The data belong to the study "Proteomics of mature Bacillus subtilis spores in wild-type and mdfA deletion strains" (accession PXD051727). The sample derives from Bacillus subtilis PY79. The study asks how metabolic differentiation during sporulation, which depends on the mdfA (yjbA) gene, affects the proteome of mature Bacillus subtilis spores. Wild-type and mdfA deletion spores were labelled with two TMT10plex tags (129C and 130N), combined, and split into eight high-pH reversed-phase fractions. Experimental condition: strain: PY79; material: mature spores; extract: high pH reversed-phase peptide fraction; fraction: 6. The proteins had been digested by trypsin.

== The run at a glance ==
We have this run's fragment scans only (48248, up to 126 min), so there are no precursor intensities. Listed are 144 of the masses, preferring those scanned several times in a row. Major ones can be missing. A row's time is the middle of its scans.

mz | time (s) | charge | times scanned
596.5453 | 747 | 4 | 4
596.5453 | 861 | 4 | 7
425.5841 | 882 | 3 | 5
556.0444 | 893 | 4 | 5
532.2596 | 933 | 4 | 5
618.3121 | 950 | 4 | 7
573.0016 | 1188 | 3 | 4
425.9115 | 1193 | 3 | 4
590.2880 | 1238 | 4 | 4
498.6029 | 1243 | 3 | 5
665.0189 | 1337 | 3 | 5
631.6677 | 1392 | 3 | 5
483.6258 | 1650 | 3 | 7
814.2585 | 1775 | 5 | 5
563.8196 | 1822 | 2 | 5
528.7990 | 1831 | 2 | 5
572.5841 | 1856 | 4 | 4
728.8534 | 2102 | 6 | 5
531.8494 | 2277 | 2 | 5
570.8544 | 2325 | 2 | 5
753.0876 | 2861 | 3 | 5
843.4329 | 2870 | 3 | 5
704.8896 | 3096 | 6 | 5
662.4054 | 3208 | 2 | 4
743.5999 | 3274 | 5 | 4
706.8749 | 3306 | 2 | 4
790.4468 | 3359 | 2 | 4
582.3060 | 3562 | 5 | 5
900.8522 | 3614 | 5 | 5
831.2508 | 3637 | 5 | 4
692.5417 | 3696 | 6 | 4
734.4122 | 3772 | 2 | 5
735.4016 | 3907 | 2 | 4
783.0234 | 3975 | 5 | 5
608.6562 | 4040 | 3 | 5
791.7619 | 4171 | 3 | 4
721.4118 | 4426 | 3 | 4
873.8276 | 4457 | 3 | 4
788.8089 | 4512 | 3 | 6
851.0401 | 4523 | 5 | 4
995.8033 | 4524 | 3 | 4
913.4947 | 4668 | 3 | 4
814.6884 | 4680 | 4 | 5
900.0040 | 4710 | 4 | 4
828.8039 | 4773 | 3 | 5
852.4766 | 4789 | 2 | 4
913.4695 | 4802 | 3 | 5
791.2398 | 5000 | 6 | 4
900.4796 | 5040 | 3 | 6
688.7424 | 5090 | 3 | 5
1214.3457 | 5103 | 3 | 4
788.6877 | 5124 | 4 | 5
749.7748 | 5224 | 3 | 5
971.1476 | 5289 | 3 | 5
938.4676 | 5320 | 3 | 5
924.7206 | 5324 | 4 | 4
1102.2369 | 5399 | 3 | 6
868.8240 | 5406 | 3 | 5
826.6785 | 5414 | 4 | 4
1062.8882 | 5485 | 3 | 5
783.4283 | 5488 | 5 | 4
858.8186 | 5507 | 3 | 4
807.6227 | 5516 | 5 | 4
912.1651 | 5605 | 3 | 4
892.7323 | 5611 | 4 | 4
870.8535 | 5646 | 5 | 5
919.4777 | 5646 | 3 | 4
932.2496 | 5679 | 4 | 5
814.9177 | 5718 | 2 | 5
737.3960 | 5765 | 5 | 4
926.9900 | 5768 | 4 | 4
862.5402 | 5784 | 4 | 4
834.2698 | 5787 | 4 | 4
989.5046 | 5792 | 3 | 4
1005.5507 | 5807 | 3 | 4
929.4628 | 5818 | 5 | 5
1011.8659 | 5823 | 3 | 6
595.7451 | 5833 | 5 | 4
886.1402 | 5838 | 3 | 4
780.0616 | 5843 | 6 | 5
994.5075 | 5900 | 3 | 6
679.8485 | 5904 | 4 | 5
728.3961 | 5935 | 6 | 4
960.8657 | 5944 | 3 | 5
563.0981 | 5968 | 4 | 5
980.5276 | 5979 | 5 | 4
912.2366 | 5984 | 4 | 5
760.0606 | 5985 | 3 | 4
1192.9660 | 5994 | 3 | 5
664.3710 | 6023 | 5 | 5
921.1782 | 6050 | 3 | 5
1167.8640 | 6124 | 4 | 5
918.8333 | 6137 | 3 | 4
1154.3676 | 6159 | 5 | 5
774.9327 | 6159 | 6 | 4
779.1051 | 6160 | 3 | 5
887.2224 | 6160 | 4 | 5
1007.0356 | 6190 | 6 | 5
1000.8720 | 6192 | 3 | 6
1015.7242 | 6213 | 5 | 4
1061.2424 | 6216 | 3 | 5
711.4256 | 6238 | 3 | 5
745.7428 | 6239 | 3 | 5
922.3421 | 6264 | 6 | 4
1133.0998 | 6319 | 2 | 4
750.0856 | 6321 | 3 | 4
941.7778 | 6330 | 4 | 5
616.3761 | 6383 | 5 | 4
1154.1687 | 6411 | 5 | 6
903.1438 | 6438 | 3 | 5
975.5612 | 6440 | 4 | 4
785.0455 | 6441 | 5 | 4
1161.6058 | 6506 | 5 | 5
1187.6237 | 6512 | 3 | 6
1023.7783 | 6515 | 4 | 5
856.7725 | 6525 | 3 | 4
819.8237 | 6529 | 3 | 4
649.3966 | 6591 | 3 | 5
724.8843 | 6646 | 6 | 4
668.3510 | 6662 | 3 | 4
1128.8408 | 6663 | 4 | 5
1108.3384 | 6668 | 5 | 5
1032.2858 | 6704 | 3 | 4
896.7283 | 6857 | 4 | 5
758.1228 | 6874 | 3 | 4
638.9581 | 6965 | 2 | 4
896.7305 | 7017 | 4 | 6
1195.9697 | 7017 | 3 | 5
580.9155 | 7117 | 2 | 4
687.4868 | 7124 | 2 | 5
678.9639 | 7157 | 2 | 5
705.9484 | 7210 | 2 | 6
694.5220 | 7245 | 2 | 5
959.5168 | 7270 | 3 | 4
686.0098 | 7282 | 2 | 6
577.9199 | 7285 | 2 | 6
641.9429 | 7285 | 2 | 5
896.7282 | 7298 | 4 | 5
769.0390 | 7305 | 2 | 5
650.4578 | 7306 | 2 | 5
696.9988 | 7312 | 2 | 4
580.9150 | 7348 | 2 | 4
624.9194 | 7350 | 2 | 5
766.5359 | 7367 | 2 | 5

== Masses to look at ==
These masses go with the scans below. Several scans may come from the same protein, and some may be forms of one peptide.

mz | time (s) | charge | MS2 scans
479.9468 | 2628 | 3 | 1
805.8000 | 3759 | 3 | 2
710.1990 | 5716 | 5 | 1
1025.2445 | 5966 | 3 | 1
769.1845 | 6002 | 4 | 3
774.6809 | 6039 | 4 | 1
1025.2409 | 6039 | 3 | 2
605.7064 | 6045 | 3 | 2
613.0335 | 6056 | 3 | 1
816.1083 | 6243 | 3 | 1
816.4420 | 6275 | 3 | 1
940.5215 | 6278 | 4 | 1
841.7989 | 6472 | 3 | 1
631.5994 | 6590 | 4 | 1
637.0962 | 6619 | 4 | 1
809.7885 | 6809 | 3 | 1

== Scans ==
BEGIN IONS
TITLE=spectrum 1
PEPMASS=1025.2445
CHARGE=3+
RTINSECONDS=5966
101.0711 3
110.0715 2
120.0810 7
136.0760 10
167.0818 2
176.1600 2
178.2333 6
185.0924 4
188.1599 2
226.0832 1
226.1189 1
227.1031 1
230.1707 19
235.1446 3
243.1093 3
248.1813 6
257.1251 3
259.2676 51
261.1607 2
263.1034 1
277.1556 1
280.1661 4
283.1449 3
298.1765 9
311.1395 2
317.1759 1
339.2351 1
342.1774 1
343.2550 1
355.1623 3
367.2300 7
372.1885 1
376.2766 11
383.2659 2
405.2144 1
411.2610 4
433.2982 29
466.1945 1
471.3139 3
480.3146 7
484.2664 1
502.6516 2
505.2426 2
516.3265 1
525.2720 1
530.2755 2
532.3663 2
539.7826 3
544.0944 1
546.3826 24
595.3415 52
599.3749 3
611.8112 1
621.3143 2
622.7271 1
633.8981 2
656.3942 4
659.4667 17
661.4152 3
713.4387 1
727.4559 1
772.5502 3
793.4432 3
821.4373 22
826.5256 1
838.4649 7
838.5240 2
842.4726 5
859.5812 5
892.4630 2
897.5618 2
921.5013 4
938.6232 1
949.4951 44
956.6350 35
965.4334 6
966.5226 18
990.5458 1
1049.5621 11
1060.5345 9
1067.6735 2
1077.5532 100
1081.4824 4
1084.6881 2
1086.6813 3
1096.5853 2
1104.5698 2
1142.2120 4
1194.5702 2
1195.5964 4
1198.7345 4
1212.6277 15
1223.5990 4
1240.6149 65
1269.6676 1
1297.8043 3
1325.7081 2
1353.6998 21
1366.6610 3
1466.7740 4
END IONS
Marked peaks: y1 +K(tmt) 376.2766, y2 +G 433.2982, y3 +I 546.3826, y4 +I 659.4667, y5 +I 772.5502, y6 +S 859.5812, y7 +P 956.6350, y8 +Q 1084.6881, y9 +N 1198.7345, y10 +V 1297.8043, b1 +(tmt)-H 367.2300, b2 +L 480.3146, b3 +D 595.3415, b3^2 298.1765, b5 +PE 821.4373, b6 +Q 949.4951, b7 +Q 1077.5532, b8 +Y 1240.6149, b9 +L 1353.6998, b10 +L 1466.7740, y7-18 938.6232, y8-17 1067.6735, b7-17 1060.5345, b7-18^2 530.2755, b8-17 1223.5990, b8-18^2 611.8112, a1 339.2351, a5 793.4432, a6 921.5013, a7 1049.5621, a8 1212.6277, a9 1325.7081, int. PS-18 167.0818, int. PS 185.0924, int. QP 226.1189, int. PE 227.1031, int. NQ 243.1093, int. QQ 257.1251, int. LF 261.1607, int. YL 277.1556, int. FY-28 283.1449, int. FY 311.1395, int. VNQ 342.1774, int. PEQ 355.1623, int. QYL 405.2144, int. PSII 411.2610, int. YVNQ 505.2426, Q immonium 101.0711, H immonium 110.0715, F immonium 120.0810, Y immonium 136.0760, intact tag 230.1707
Assignment: (tmt)-HLDPEQQYLLFYVNQPSIIIGK(tmt)
Chance of being right: 99%

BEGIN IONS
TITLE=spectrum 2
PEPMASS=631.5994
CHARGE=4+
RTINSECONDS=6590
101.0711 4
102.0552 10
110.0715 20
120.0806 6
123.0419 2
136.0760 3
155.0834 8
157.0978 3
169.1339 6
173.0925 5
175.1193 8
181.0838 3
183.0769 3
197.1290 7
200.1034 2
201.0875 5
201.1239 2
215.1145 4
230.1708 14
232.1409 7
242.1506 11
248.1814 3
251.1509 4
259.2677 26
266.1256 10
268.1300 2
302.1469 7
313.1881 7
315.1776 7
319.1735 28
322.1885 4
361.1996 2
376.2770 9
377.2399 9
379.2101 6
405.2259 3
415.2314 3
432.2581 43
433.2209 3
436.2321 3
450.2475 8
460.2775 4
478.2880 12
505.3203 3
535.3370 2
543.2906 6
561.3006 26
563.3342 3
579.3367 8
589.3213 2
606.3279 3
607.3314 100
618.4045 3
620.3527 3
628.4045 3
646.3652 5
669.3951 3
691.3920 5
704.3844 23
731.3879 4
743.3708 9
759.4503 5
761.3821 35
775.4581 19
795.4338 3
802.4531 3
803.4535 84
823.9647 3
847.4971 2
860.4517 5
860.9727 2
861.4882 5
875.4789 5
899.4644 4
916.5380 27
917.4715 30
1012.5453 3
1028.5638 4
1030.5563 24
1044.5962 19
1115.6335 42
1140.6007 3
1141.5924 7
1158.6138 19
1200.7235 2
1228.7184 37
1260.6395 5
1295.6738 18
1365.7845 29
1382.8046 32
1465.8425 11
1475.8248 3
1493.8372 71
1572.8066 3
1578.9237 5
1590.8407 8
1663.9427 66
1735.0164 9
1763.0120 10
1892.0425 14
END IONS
Marked peaks: y1 +R 175.1193, y2 +G 232.1409, y3 +S 319.1735, y4 +L 432.2581, y5 +E 561.3006, y7 +EA 761.3821, y8 +V 860.4517, y9 +G 917.4715, y10 +L 1030.5563, y11 +Q 1158.6138, y12 +H 1295.6738, y16^2 860.9727, b1 +(tmt)-F 377.2399, b2 +T 478.2880, b3 +E 607.3314, b4 +P 704.3844, b5 +V 803.4535, b6 +I 916.5380, b7 +Q 1044.5962, b8 +A 1115.6335, b9 +L 1228.7184, b10 +H 1365.7845, b11 +Q 1493.8372, b13 +LG 1663.9427, b14 +V 1763.0120, b15 +E 1892.0425, y2-17 215.1145, y3-17 302.1469, y4-17 415.2314, y5-18 543.2906, y7-18 743.3708, y9-18 899.4644, y10-18 1012.5453, y11-18 1140.6007, y11-17 1141.5924, y15-17 1590.8407, b2-18 460.2775, b3-18 589.3213, b11-18 1475.8248, b13-17^2 823.9647, a3 579.3367, a5 775.4581, a9 1200.7235, a11 1465.8425, a14 1735.0164, int. GV 157.0978, int. PV-28 169.1339, int. EA-28 173.0925, int. EA-18 183.0769, int. PV 197.1290, int. QA 200.1034, int. EA 201.0875, int. LS 201.1239, int. IQ 242.1506, int. LH 251.1509, int. HQ 266.1256, int. IQA 313.1881, int. ALH 322.1885, int. LHQ 379.2101, int. HQLG 436.2321, int. QALH 450.2475, Q immonium 101.0711, E immonium 102.0552, H immonium 110.0715, F immonium 120.0806, intact tag 230.1708
Assignment: (tmt)-FTEPVIQALHQLGVEAELSGR
Chance of being right: 99%

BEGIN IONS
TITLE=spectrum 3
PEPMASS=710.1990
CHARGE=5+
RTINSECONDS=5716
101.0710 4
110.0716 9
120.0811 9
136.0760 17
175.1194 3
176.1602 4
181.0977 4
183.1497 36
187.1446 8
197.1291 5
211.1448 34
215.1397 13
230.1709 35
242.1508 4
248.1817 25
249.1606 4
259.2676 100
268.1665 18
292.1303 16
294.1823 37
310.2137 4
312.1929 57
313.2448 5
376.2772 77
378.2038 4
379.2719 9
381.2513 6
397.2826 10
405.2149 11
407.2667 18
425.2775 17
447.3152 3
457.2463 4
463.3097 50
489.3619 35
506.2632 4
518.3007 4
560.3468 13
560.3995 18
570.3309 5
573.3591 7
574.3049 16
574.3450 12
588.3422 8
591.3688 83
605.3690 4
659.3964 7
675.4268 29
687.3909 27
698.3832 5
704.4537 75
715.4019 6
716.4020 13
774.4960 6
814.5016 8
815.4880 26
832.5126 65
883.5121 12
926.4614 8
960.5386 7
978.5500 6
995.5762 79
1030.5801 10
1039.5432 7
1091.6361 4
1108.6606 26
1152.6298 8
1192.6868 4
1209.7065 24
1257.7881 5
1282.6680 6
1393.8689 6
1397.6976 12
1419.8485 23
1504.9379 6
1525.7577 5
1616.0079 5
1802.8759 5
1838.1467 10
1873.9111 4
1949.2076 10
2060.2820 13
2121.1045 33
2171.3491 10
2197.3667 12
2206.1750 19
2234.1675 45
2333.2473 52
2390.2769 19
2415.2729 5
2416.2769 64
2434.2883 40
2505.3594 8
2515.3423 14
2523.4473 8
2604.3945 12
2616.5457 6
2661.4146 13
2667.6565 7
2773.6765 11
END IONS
Marked peaks: no ion series assigned
Assignment: not identified

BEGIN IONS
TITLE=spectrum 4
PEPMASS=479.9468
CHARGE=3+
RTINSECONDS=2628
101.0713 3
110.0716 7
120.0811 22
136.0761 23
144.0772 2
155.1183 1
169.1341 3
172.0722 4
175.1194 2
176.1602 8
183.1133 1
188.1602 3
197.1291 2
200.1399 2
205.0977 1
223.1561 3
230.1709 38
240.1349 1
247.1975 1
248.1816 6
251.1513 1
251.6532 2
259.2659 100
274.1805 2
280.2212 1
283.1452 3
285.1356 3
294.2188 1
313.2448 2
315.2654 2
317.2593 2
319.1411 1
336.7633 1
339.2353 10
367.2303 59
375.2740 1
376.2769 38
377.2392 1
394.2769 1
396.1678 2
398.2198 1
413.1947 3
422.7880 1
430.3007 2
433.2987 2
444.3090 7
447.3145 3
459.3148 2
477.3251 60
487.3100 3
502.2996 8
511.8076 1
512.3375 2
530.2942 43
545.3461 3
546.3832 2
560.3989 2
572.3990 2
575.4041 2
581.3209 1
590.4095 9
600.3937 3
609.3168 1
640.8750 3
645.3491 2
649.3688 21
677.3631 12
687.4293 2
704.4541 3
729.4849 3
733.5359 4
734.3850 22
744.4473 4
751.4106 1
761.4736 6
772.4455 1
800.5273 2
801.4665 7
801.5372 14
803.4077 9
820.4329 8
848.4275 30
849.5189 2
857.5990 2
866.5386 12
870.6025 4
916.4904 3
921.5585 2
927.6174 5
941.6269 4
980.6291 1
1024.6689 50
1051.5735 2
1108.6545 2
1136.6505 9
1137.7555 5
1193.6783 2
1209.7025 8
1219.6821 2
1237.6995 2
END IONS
Marked peaks: y1 +K(tmt) 376.2769, y2 +T 477.3251, y3 +I 590.4095, y4 +N 704.4541, y5 +G 761.4736, b1 +(tmt)-H 367.2303, b2 +Y 530.2942, b3 +F 677.3631, b4 +G 734.3850, b5 +N 848.4275, y2-18 459.3148, y3-18 572.3990, y4-17 687.4293, y5-17 744.4473, a1 339.2353, a2 502.2996, a3 649.3688, a5 820.4329, int. GN-28 144.0772, int. GN 172.0722, int. FG 205.0977, int. FGN 319.1411, H immonium 110.0716, F immonium 120.0811, Y immonium 136.0761, intact tag 230.1709
Assignment: (tmt)-HYFGNITK(tmt)
Chance of being right: 99%

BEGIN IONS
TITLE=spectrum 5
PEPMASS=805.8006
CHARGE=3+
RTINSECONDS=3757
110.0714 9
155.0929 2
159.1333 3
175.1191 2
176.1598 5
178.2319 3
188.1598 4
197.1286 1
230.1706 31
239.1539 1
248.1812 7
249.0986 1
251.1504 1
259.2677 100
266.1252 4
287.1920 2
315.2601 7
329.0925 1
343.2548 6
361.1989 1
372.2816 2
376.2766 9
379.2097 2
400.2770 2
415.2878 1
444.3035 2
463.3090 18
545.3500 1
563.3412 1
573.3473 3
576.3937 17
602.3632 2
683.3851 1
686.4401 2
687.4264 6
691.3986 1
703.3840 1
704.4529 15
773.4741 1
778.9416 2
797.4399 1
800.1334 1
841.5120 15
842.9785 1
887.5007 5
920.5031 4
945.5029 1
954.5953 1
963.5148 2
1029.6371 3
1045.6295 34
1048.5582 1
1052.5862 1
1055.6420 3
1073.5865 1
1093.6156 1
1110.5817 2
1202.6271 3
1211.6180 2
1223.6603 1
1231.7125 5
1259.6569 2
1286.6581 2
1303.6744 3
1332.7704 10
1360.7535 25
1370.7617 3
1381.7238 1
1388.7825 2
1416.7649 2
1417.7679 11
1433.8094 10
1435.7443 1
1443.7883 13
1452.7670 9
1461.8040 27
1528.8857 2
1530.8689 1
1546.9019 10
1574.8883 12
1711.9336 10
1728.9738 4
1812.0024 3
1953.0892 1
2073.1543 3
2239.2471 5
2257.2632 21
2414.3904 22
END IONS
Marked peaks: y1 +K(tmt) 376.2766, y2 +S 463.3090, y3 +I 576.3937, y4 +Q 704.4529, y5 +H 841.5120, y6 +I 954.5953, y7 +T 1055.6420, y9 +WE 1370.7617, y13 2073.1543, b1 +(tmt)-L 343.2548, b2 +T 444.3035, b3 +E 573.3473, b5 +K(tmt)D 1045.6295, b6 +W 1231.7125, b7 +E 1360.7535, b8 +T 1461.8040, b9 +I 1574.8883, b10 +H 1711.9336, b11^2 +Q 920.5031, b12 +I 1953.0892, y4-18 686.4401, y4-17 687.4264, b8-18 1443.7883, b9-18^2 778.9416, a1 315.2601, a3 545.3500, a8 1433.8094, a9 1546.9019, precursor-17^3 800.1334, int. IH 251.1504, int. HQ 266.1252, int. IHQ 379.2097, int. TEK(tmt)D 703.3840, H immonium 110.0714, intact tag 230.1706
Assignment: (tmt)-LTEK(tmt)DWETIHQISK(tmt)
Chance of being right: 99%

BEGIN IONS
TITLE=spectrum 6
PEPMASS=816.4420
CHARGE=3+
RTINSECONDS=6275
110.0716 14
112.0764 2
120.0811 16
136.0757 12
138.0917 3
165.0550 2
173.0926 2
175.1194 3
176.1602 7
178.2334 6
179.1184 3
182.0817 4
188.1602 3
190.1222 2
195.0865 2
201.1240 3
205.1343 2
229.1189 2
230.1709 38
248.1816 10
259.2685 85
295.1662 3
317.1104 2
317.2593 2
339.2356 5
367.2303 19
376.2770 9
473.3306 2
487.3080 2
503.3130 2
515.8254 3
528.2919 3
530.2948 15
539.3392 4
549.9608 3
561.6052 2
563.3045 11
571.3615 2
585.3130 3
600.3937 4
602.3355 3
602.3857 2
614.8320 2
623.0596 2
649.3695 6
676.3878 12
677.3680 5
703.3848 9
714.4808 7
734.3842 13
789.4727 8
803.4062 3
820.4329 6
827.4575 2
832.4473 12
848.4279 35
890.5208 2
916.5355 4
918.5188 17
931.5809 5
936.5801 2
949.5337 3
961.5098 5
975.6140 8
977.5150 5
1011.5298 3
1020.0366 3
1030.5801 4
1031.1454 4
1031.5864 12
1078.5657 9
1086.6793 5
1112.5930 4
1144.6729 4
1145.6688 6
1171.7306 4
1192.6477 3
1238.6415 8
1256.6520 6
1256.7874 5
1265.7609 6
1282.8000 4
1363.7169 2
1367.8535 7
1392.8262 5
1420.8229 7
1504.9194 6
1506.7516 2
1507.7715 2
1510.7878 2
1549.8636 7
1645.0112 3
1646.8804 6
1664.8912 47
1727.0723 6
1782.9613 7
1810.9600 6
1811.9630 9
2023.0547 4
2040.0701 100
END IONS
Marked peaks: y1 +Y 182.0817, y2 +I 295.1662, b1 +(tmt)-H 367.2303, b2 +Y 530.2948, b3 +F 677.3680, b4 +G 734.3842, b5 +N 848.4279, b6 +I 961.5098, b10^2 832.4473, b11 +F 1810.9600, b13^2 +LD 1020.0366, b13-17^2 1011.5298, a1 339.2356, a3 649.3695, a5 820.4329, a11 1782.9613, int. K(tmt)ED 602.3355, int. TK(tmt)ED 703.3848, H immonium 110.0716, F immonium 120.0811, Y immonium 136.0757, intact tag 230.1709, b11 13C 1811.9630
Assignment: (tmt)-HYFGNITK(tmt)EDFLDLIY picked at isotope +1
Chance of being right: 99%

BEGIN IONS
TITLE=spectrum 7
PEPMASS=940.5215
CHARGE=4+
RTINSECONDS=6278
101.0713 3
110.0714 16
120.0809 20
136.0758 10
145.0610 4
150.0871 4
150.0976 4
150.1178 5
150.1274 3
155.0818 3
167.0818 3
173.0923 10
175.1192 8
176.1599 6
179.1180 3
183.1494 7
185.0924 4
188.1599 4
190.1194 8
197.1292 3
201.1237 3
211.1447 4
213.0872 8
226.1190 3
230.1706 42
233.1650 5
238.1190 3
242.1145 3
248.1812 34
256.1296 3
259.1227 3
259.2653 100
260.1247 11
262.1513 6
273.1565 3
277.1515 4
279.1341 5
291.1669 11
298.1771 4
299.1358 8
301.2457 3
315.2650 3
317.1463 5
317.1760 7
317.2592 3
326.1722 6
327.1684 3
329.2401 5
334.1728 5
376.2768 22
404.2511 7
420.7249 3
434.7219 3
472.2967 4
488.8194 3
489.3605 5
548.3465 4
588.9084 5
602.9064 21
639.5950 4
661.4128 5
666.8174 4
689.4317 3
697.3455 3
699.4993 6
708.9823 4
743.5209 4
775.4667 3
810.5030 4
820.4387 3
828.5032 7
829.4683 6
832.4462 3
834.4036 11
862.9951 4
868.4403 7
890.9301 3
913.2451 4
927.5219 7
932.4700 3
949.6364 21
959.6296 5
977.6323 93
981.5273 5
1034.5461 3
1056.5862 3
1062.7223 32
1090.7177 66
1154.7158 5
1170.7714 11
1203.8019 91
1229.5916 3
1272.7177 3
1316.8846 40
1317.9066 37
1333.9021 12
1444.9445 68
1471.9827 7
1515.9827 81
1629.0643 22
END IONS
Marked peaks: no ion series assigned
Assignment: unassigned

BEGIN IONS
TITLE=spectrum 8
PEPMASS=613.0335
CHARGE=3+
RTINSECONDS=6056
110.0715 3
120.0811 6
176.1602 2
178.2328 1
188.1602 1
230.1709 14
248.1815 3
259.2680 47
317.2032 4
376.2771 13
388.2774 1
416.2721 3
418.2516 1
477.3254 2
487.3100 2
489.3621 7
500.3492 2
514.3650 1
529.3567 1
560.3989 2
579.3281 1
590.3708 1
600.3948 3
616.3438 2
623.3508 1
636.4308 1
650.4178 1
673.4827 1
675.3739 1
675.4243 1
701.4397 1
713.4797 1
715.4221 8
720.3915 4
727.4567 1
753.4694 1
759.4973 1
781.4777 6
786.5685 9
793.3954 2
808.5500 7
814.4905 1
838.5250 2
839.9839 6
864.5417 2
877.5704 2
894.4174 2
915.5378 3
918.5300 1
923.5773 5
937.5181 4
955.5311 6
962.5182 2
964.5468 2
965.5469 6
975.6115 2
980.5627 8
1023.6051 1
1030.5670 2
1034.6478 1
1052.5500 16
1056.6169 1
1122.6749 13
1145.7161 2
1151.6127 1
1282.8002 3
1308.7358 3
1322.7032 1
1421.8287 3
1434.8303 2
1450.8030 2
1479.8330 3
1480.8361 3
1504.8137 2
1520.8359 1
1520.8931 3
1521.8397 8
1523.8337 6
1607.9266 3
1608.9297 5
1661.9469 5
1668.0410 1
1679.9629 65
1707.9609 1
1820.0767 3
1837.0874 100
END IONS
Marked peaks: y1 +K(tmt) 376.2771, y2 +L 489.3621, y5 +GVN 759.4973, y7 +LE(na) 1023.6051, y8 +V 1122.6749, y10 +AD 1308.7358, y11 +I 1421.8287, y12 +V 1520.8931, b1 +(tmt)-S 317.2032, b2 +V 416.2721, b3 +I 529.3567, b4 +A 600.3948, b5 +D 715.4221, b6 +V 814.4905, a2 388.2774, precursor 1837.0874, intact tag 230.1709
Assignment: (tmt)-SVIADVLEGVNLK(tmt) and a sodium ion in place of a proton (+21.982 Da), position not fixed by the fragments
Chance of being right: 40%

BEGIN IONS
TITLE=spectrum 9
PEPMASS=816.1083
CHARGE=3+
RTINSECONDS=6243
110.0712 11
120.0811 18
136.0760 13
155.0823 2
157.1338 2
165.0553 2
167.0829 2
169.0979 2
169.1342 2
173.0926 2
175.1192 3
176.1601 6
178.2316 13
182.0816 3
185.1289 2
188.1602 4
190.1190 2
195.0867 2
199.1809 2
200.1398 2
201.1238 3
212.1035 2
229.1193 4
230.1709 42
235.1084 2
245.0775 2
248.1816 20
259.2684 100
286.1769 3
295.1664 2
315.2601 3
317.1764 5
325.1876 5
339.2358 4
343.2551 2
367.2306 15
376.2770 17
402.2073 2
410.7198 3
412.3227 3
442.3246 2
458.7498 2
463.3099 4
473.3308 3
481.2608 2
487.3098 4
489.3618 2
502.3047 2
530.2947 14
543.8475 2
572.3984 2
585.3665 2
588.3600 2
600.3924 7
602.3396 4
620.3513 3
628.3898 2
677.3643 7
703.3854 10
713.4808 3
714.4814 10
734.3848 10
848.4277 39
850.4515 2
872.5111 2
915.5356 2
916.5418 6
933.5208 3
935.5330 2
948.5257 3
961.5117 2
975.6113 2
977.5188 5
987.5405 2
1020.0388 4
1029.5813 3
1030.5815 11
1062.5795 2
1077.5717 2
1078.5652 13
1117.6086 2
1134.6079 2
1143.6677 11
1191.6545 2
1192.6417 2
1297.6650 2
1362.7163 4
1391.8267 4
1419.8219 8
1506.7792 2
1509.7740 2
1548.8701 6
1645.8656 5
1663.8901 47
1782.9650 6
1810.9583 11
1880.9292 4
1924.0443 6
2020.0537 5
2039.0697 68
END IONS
Relative to scan 4, the neutral mass is about 1008.48 Da heavier. Shared peaks include that scan's b1, b2, b3, b4 and b5.
Marked peaks: y1 +Y 182.0816, y2 +I 295.1664, b1 +(tmt)-H 367.2306, b2 +Y 530.2947, b3 +F 677.3643, b4 +G 734.3848, b5 +N 848.4277, b6 +I 961.5117, b6^2 481.2608, b8 +TK(tmt) 1419.8219, b9 +E 1548.8701, b10 +D 1663.8901, b11 +F 1810.9583, b12 +L 1924.0443, b13 +D 2039.0697, b13^2 1020.0388, b10-18 1645.8656, a1 339.2358, a2 502.3047, a6 933.5208, a8 1391.8267, a11 1782.9650, int. LD-28 201.1238, int. LD 229.1193, int. ED 245.0775, int. K(tmt)E 487.3098, int. ITK(tmt) 572.3984, int. TK(tmt)E 588.3600, int. K(tmt)ED 602.3396, int. TK(tmt)ED 703.3854, H immonium 110.0712, F immonium 120.0811, Y immonium 136.0760, intact tag 230.1709
Assignment: (tmt)-HYFGNITK(tmt)EDFLDLIY
Chance of being right: 99%

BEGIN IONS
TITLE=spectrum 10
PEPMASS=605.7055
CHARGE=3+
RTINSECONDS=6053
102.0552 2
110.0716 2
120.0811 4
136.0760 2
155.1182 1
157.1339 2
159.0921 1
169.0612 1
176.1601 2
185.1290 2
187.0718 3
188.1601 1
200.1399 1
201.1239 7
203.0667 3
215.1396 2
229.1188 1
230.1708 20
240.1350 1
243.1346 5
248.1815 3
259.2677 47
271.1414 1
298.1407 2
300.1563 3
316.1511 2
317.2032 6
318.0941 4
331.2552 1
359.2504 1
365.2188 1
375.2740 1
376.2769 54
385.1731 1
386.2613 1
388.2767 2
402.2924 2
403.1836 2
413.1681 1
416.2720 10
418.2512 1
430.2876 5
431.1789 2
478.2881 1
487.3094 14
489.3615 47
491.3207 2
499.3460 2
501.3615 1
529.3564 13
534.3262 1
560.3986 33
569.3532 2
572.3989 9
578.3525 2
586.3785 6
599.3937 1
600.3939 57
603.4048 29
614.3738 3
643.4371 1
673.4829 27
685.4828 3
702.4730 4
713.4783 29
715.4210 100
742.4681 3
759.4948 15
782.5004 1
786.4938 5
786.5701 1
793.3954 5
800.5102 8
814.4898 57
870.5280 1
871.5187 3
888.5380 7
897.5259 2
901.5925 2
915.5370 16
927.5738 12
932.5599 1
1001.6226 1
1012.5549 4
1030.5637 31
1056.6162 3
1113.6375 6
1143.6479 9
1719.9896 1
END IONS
Marked peaks: y1 +K(tmt) 376.2769, y2 +L 489.3615, y3 +N 603.4048, y4 +V 702.4730, y5 +G 759.4948, y6 +E 888.5380, y7 +L 1001.6226, b1 +(tmt)-S 317.2032, b2 +V 416.2720, b3 +I 529.3564, b4 +A 600.3939, b5 +D 715.4210, b6 +V 814.4898, b7 +L 927.5738, b8 +E 1056.6162, b9 +G 1113.6375, y1-17 359.2504, y3-17 586.3785, y5-17 742.4681, y6-18 870.5280, y6-17 871.5187, a2 388.2767, a3 501.3615, a4 572.3989, a6 786.4938, int. IA-28 157.1339, int. IA 185.1290, int. AD 187.0718, int. LE-28 215.1396, int. LE 243.1346, int. GVN 271.1414, int. IAD 300.1563, E immonium 102.0552, intact tag 230.1708
Assignment: (tmt)-SVIADVLEGVNLK(tmt)
Chance of being right: 99%

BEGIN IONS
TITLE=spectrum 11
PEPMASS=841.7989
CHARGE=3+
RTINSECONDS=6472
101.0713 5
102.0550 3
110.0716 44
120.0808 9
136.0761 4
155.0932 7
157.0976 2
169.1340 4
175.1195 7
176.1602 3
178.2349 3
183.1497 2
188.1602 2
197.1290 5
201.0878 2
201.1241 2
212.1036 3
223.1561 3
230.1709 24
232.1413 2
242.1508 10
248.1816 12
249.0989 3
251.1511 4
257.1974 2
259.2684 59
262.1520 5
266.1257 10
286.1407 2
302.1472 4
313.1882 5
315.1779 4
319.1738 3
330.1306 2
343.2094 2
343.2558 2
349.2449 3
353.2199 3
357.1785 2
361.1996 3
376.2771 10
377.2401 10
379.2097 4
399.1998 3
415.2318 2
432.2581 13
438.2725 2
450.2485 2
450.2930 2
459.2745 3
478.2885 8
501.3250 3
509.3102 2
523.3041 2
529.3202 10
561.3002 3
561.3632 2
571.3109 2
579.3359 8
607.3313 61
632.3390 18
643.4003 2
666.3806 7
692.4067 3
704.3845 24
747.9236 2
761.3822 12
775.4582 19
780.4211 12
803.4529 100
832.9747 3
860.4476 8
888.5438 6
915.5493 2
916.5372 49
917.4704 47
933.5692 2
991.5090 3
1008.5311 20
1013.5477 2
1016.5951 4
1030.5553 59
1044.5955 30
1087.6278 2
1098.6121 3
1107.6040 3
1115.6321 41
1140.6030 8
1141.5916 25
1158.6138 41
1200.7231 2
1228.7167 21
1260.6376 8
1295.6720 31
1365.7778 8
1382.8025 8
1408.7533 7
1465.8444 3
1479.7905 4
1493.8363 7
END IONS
Same neutral mass as scan 2, in a different charge state, but 2 min earlier. Shared peaks include scan 2's y4, y5, y7, y8, y9, y10, y11 and y12.
Marked peaks: y1 +R 175.1195, y2 +G 232.1413, y3 +S 319.1738, y4 +L 432.2581, y5 +E 561.3002, y6 +A 632.3390, y7 +E 761.3822, y8 +V 860.4476, y9 +G 917.4704, y10 +L 1030.5553, y11 +Q 1158.6138, y12 +H 1295.6720, y13 +L 1408.7533, y14 +A 1479.7905, b1 +(tmt)-F 377.2401, b2 +T 478.2885, b3 +E 607.3313, b4 +P 704.3845, b5 +V 803.4529, b6 +I 916.5372, b7 +Q 1044.5955, b8 +A 1115.6321, b9 +L 1228.7167, b10 +H 1365.7778, b11 +Q 1493.8363, y3-17 302.1472, y4-17 415.2318, y11-18 1140.6030, y11-17 1141.5916, b8-17 1098.6121, a1 349.2449, a2 450.2930, a3 579.3359, a5 775.4582, a6 888.5438, a7 1016.5951, a9 1200.7231, a11 1465.8444, int. GV 157.0976, int. PV-28 169.1340, int. PV 197.1290, int. EA 201.0878, int. LS 201.1241, int. LH-28 223.1561, int. IQ 242.1508, int. LH 251.1511, int. HQ 266.1257, int. GVE 286.1407, int. IQA 313.1882, int. EAE 330.1306, int. GVEA 357.1785, int. LHQ 379.2097, int. PVIQ 438.2725, int. QALH 450.2485, int. PVIQA 509.3102, Q immonium 101.0713, E immonium 102.0550, H immonium 110.0716, F immonium 120.0808, intact tag 230.1709
Assignment: (tmt)-FTEPVIQALHQLGVEAELSGR
Chance of being right: 99%

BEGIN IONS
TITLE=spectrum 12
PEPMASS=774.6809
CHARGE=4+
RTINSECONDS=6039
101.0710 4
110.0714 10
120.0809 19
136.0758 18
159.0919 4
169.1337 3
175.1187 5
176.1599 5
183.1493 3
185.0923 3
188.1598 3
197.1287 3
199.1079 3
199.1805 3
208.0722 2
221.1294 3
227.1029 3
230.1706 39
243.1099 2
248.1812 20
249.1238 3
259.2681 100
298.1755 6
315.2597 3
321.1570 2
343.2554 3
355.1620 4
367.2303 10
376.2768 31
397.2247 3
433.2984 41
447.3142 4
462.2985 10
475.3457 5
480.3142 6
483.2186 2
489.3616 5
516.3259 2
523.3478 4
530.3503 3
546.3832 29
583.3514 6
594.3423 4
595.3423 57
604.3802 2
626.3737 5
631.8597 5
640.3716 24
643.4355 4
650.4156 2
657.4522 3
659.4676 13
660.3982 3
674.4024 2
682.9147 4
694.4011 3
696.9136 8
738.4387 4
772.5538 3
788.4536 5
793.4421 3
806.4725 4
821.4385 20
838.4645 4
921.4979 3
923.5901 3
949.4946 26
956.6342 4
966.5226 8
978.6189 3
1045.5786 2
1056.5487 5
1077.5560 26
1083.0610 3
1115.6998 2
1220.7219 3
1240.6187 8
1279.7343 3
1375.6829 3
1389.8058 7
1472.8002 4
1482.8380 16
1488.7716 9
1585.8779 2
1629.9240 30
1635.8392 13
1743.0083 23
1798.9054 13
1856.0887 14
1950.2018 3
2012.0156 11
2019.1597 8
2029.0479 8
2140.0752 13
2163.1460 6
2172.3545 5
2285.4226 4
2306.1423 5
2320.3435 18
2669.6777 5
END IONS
Marked peaks: no ion series assigned
Assignment: unknown

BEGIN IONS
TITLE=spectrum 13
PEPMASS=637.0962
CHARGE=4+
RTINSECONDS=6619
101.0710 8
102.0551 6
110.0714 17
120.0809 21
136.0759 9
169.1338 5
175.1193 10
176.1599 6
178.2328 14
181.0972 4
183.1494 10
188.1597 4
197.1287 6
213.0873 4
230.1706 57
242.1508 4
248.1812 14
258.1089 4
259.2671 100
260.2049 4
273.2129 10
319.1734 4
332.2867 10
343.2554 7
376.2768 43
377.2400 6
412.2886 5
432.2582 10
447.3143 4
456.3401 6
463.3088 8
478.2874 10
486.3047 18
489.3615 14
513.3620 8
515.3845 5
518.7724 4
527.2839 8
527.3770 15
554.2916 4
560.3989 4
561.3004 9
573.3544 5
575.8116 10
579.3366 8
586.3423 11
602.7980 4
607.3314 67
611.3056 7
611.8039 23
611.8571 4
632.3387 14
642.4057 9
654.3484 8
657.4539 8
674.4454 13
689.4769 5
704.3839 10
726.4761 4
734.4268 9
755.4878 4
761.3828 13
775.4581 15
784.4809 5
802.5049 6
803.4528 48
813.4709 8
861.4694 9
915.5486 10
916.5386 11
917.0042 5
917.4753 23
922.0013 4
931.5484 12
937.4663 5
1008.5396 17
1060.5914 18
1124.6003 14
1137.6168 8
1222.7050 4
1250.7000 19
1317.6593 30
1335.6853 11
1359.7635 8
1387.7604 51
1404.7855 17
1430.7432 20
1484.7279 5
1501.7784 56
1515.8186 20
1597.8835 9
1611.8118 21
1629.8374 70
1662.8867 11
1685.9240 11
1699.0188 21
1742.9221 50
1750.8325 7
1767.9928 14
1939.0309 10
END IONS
Marked peaks: no ion series assigned
Assignment: no peptide assigned

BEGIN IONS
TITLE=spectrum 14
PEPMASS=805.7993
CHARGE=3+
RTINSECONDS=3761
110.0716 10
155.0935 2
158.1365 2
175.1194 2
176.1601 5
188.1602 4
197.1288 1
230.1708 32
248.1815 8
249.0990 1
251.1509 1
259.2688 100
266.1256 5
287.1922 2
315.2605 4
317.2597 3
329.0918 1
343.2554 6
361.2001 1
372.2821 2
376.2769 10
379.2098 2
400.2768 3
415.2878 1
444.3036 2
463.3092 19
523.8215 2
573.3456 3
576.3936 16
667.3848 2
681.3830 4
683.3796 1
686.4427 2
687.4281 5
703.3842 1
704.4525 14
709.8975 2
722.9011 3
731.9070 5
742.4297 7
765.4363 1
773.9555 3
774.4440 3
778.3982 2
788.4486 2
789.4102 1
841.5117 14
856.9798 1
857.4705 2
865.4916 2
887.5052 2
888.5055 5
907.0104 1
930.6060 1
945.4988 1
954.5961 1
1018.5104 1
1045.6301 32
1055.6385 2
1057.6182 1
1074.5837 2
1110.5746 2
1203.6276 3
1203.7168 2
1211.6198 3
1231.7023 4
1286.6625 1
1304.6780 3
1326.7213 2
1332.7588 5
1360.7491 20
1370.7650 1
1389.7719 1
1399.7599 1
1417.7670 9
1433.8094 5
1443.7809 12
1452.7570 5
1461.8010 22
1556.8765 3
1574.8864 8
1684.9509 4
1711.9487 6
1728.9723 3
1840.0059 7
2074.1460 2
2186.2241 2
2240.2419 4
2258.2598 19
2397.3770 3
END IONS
The same precursor as scan 5 and at about the same time. The peaks in common include that scan's y1, y2, y3, y4, y5, y6, y7 and y9.
Marked peaks: y1 +K(tmt) 376.2769, y2 +S 463.3092, y3 +I 576.3936, y4 +Q 704.4525, y5 +H 841.5117, y6 +I 954.5961, y7 +T 1055.6385, y9 +WE 1370.7650, b1 +(tmt)-L 343.2554, b2 +T 444.3036, b3 +E 573.3456, b4 +K(tmt) 930.6060, b5 +D 1045.6301, b6 +W 1231.7023, b7 +E 1360.7491, b8 +T 1461.8010, b9 +I 1574.8864, b10 +H 1711.9487, b11 +Q 1840.0059, y4-18 686.4427, y4-17 687.4281, b8-18 1443.7809, b9-18 1556.8765, a1 315.2605, a6 1203.7168, a7 1332.7588, a8 1433.8094, int. IH 251.1509, int. HQ 266.1256, int. IHQ 379.2098, int. TEK(tmt)D 703.3842, H immonium 110.0716, intact tag 230.1708
Assignment: (tmt)-LTEK(tmt)DWETIHQISK(tmt)
Chance of being right: 99%

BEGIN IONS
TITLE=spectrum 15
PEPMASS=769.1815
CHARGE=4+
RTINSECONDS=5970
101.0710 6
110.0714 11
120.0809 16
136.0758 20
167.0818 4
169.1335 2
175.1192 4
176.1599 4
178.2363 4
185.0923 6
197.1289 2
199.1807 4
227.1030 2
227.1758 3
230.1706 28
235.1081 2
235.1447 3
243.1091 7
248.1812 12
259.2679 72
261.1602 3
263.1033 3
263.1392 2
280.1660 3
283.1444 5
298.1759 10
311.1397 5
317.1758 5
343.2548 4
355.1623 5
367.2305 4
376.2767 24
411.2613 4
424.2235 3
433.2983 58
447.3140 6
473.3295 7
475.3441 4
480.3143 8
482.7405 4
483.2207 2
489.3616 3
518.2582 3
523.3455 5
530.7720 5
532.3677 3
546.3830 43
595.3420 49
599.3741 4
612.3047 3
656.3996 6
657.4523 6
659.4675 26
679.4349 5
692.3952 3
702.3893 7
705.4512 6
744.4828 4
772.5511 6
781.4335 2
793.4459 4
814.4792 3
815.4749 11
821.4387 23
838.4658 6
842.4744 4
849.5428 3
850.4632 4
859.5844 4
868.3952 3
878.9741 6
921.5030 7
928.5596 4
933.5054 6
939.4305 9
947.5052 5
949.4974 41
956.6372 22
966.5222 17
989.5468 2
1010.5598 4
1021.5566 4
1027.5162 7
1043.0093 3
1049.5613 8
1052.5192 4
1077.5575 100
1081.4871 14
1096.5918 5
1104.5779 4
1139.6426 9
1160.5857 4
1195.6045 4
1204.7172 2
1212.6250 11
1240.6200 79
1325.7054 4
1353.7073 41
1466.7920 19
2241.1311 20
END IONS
Same neutral mass as scan 1, at another charge and at about the same time. Shared peaks include that scan's b10, y1, y2, y3, y4, y5, y6 and y7.
Marked peaks: y1 +K(tmt) 376.2767, y2 +G 433.2983, y3 +I 546.3830, y4 +I 659.4675, y5 +I 772.5511, y6 +S 859.5844, y7 +P 956.6372, b1 +(tmt)-H 367.2305, b2 +L 480.3143, b3 +D 595.3420, b3^2 298.1759, b4 +P 692.3952, b5 +E 821.4387, b6 +Q 949.4974, b7 +Q 1077.5575, b8 +Y 1240.6200, b9 +L 1353.7073, b10 +L 1466.7920, b7-17^2 530.7720, b8-17^2 612.3047, a5 793.4459, a6 921.5030, a7 1049.5613, a8 1212.6250, a9 1325.7054, int. PS-18 167.0818, int. PS 185.0923, int. LL-28 199.1807, int. PE 227.1030, int. LL 227.1758, int. YV-28 235.1447, int. NQ 243.1091, int. LF 261.1602, int. YV 263.1392, int. FY-28 283.1444, int. FY 311.1397, int. PEQ 355.1623, int. PSII 411.2613, int. LFY 424.2235, int. PEQQ 483.2207, Q immonium 101.0710, H immonium 110.0714, F immonium 120.0809, Y immonium 136.0758, intact tag 230.1706
Assignment: (tmt)-HLDPEQQYLLFYVNQPSIIIGK(tmt)
Chance of being right: 99%
Probably mixed in: (tmt)-IQQGWFDFDVIVATPDM(ox)M(ox)GEVGK(tmt), charge 4, m/z 769.15; its peaks: y3 532.3677, b3 599.3741, b4 656.3996, b5 842.4744, b6 989.5468, b7 1104.5779

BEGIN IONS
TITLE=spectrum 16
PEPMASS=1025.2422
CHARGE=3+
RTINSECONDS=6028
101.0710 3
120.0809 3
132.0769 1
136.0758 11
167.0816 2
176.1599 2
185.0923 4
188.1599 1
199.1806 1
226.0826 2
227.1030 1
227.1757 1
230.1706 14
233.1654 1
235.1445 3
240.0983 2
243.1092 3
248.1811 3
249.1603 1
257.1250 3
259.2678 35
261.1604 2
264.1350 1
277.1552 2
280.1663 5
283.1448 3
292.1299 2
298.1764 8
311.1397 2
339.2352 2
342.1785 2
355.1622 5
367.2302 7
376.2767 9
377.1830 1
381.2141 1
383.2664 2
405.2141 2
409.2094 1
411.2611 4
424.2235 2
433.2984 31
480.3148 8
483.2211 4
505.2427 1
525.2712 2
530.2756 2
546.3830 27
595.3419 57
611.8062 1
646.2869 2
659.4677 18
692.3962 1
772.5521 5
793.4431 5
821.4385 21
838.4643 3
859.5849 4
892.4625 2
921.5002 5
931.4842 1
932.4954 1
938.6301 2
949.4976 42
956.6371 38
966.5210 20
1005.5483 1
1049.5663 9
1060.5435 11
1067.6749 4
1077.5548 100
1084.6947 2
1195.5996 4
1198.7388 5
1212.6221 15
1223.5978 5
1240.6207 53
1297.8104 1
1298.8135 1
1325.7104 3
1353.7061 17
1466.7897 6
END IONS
The same precursor as scan 1. Shared peaks include that scan's y3, y4, y5, y6, y7, y8, y9 and y10.
Marked peaks: y1 +K(tmt) 376.2767, y2 +G 433.2984, y3 +I 546.3830, y4 +I 659.4677, y5 +I 772.5521, y6 +S 859.5849, y7 +P 956.6371, y8 +Q 1084.6947, y9 +N 1198.7388, y10 +V 1297.8104, b1 +(tmt)-H 367.2302, b2 +L 480.3148, b3 +D 595.3419, b3^2 298.1764, b4 +P 692.3962, b5 +E 821.4385, b6 +Q 949.4976, b7 +Q 1077.5548, b8 +Y 1240.6207, b9 +L 1353.7061, b10 +L 1466.7897, y7-18 938.6301, y8-17 1067.6749, b6-18 931.4842, b7-18^2 530.2756, b8-17 1223.5978, b8-18^2 611.8062, a1 339.2352, a5 793.4431, a6 921.5002, a7 1049.5663, a8 1212.6221, a9 1325.7104, int. PS-18 167.0816, int. PS 185.0923, int. LL-28 199.1806, int. PE 227.1030, int. LL 227.1757, int. LF-28 233.1654, int. NQ 243.1092, int. YL-28 249.1603, int. QQ 257.1250, int. LF 261.1604, int. QY-28 264.1350, int. YL 277.1552, int. FY-28 283.1448, int. QY 292.1299, int. FY 311.1397, int. VNQ 342.1785, int. PEQ 355.1622, int. YVN 377.1830, int. QYL 405.2141, int. PSII 411.2611, int. LFY 424.2235, int. PEQQ 483.2211, int. YVNQ 505.2427, int. PEQQY 646.2869, Q immonium 101.0710, F immonium 120.0809, Y immonium 136.0758, intact tag 230.1706, y10 13C 1298.8135
Assignment: (tmt)-HLDPEQQYLLFYVNQPSIIIGK(tmt)
Chance of being right: 99%

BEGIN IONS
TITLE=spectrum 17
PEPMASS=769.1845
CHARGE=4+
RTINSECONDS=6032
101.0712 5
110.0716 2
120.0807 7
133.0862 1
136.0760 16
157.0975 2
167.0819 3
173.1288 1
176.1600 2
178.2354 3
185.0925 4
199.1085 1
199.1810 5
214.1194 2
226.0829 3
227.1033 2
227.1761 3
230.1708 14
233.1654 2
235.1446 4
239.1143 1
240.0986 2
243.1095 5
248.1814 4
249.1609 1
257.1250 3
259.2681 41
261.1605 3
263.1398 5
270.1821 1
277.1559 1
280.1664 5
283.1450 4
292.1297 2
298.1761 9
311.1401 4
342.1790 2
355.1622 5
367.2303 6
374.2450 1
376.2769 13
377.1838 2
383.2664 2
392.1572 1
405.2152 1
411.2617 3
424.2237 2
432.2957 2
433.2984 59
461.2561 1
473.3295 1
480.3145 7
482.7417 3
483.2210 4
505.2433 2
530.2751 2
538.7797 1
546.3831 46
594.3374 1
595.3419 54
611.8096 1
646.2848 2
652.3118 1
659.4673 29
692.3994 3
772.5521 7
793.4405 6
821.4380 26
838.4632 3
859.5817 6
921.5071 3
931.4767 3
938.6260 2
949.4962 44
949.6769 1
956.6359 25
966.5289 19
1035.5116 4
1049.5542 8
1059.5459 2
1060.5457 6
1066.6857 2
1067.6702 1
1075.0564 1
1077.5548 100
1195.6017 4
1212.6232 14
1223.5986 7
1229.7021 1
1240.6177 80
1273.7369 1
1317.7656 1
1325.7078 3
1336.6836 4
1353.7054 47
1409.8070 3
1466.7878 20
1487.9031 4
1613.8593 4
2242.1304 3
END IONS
The same neutral mass as scan 1, in a different charge state. Shared peaks include scan 1's b10, y1, y2, y3, y4, y5, y6 and y7.
Marked peaks: y1 +K(tmt) 376.2769, y2 +G 433.2984, y3 +I 546.3831, y4 +I 659.4673, y5 +I 772.5521, y6 +S 859.5817, y7 +P 956.6359, b1 +(tmt)-H 367.2303, b2 +L 480.3145, b3 +D 595.3419, b3^2 298.1761, b4 +P 692.3994, b5 +E 821.4380, b6 +Q 949.4962, b7 +Q 1077.5548, b8 +Y 1240.6177, b9 +L 1353.7054, b10 +L 1466.7878, b11 +F 1613.8593, b15^2 1059.5459, y7-18 938.6260, y8-18 1066.6857, y8-17 1067.6702, b7-18^2 530.2751, b8-17 1223.5986, b8-18^2 611.8096, b9-17 1336.6836, a5 793.4405, a6 921.5071, a7 1049.5542, a8 1212.6232, a9 1325.7078, int. PS-28 157.0975, int. PS-18 167.0819, int. PS 185.0925, int. PE-28 199.1085, int. LL-28 199.1810, int. VN 214.1194, int. PE 227.1033, int. LL 227.1761, int. LF-28 233.1654, int. YV-28 235.1446, int. NQ 243.1095, int. YL-28 249.1609, int. QQ 257.1250, int. LF 261.1605, int. YV 263.1398, int. YL 277.1559, int. FY-28 283.1450, int. QY 292.1297, int. FY 311.1401, int. VNQ 342.1790, int. PEQ 355.1622, int. LLF 374.2450, int. YVN 377.1838, int. QYL 405.2152, int. PSII 411.2617, int. LFY 424.2237, int. PEQQ 483.2210, int. YVNQ 505.2433, int. PEQQY 646.2848, Q immonium 101.0712, H immonium 110.0716, F immonium 120.0807, Y immonium 136.0760, intact tag 230.1708
Assignment: (tmt)-HLDPEQQYLLFYVNQPSIIIGK(tmt)
Chance of being right: 99%

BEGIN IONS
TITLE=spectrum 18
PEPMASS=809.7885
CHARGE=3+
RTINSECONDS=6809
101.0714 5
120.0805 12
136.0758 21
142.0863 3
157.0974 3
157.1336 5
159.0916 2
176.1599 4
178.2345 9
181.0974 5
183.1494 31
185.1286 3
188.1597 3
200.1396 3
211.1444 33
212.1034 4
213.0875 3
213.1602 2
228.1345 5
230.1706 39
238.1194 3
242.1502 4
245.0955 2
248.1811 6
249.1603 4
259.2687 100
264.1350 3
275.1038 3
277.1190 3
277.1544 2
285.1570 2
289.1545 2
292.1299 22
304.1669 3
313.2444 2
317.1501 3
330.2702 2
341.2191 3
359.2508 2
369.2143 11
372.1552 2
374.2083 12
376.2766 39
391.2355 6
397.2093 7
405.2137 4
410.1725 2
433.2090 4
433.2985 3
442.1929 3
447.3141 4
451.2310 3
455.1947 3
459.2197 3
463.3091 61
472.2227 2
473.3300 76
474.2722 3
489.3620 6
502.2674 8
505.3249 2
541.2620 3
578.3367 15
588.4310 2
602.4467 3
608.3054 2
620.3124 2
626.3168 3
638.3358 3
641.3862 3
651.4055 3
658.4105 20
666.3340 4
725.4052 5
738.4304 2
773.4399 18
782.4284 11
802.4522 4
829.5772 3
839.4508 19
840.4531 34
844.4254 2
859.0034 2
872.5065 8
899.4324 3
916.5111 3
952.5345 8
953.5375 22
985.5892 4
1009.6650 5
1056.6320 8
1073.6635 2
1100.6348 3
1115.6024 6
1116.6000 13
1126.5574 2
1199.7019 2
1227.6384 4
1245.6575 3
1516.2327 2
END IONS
Marked peaks: no ion series assigned
Assignment: unidentified

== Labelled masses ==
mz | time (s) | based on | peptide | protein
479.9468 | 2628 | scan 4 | (tmt)-HYFGNITK(tmt) | lplJ
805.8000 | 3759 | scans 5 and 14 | (tmt)-LTEK(tmt)DWETIHQISK(tmt) | lplJ
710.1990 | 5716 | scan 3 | no label | -
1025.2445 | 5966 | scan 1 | (tmt)-HLDPEQQYLLFYVNQPSIIIGK(tmt) | lplJ
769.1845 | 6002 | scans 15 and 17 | (tmt)-HLDPEQQYLLFYVNQPSIIIGK(tmt) | lplJ
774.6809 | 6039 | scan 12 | no label | -
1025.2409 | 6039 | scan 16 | (tmt)-HLDPEQQYLLFYVNQPSIIIGK(tmt) | lplJ
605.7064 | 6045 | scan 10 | (tmt)-SVIADVLEGVNLK(tmt) | lplJ
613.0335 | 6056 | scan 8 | (tmt)-SVIADVLEGVNLK(tmt) with a sodium ion in place of a proton (+21.982 Da) (unlocalised) (only a guess) | lplJ, if the peptide is right
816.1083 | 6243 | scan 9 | (tmt)-HYFGNITK(tmt)EDFLDLIY | lplJ
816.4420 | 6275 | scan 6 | (tmt)-HYFGNITK(tmt)EDFLDLIY picked at isotope +1 | lplJ
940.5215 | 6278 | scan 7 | no label | -
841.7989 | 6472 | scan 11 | (tmt)-FTEPVIQALHQLGVEAELSGR | lplJ
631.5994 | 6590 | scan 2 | (tmt)-FTEPVIQALHQLGVEAELSGR | lplJ
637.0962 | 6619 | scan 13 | no label | -
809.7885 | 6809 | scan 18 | no label | -

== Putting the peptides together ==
- Scans 1, 2, 4, 5, 6, 9, 10, 11, 14, 15, 16 and 17: 6 peptides of Lipoate-protein ligase LplJ (lplJ, O07608). These scans cover residues 25-46, 102-122, 220-233 and 303-331 of its 331 residues. Scan 8 may belong here too.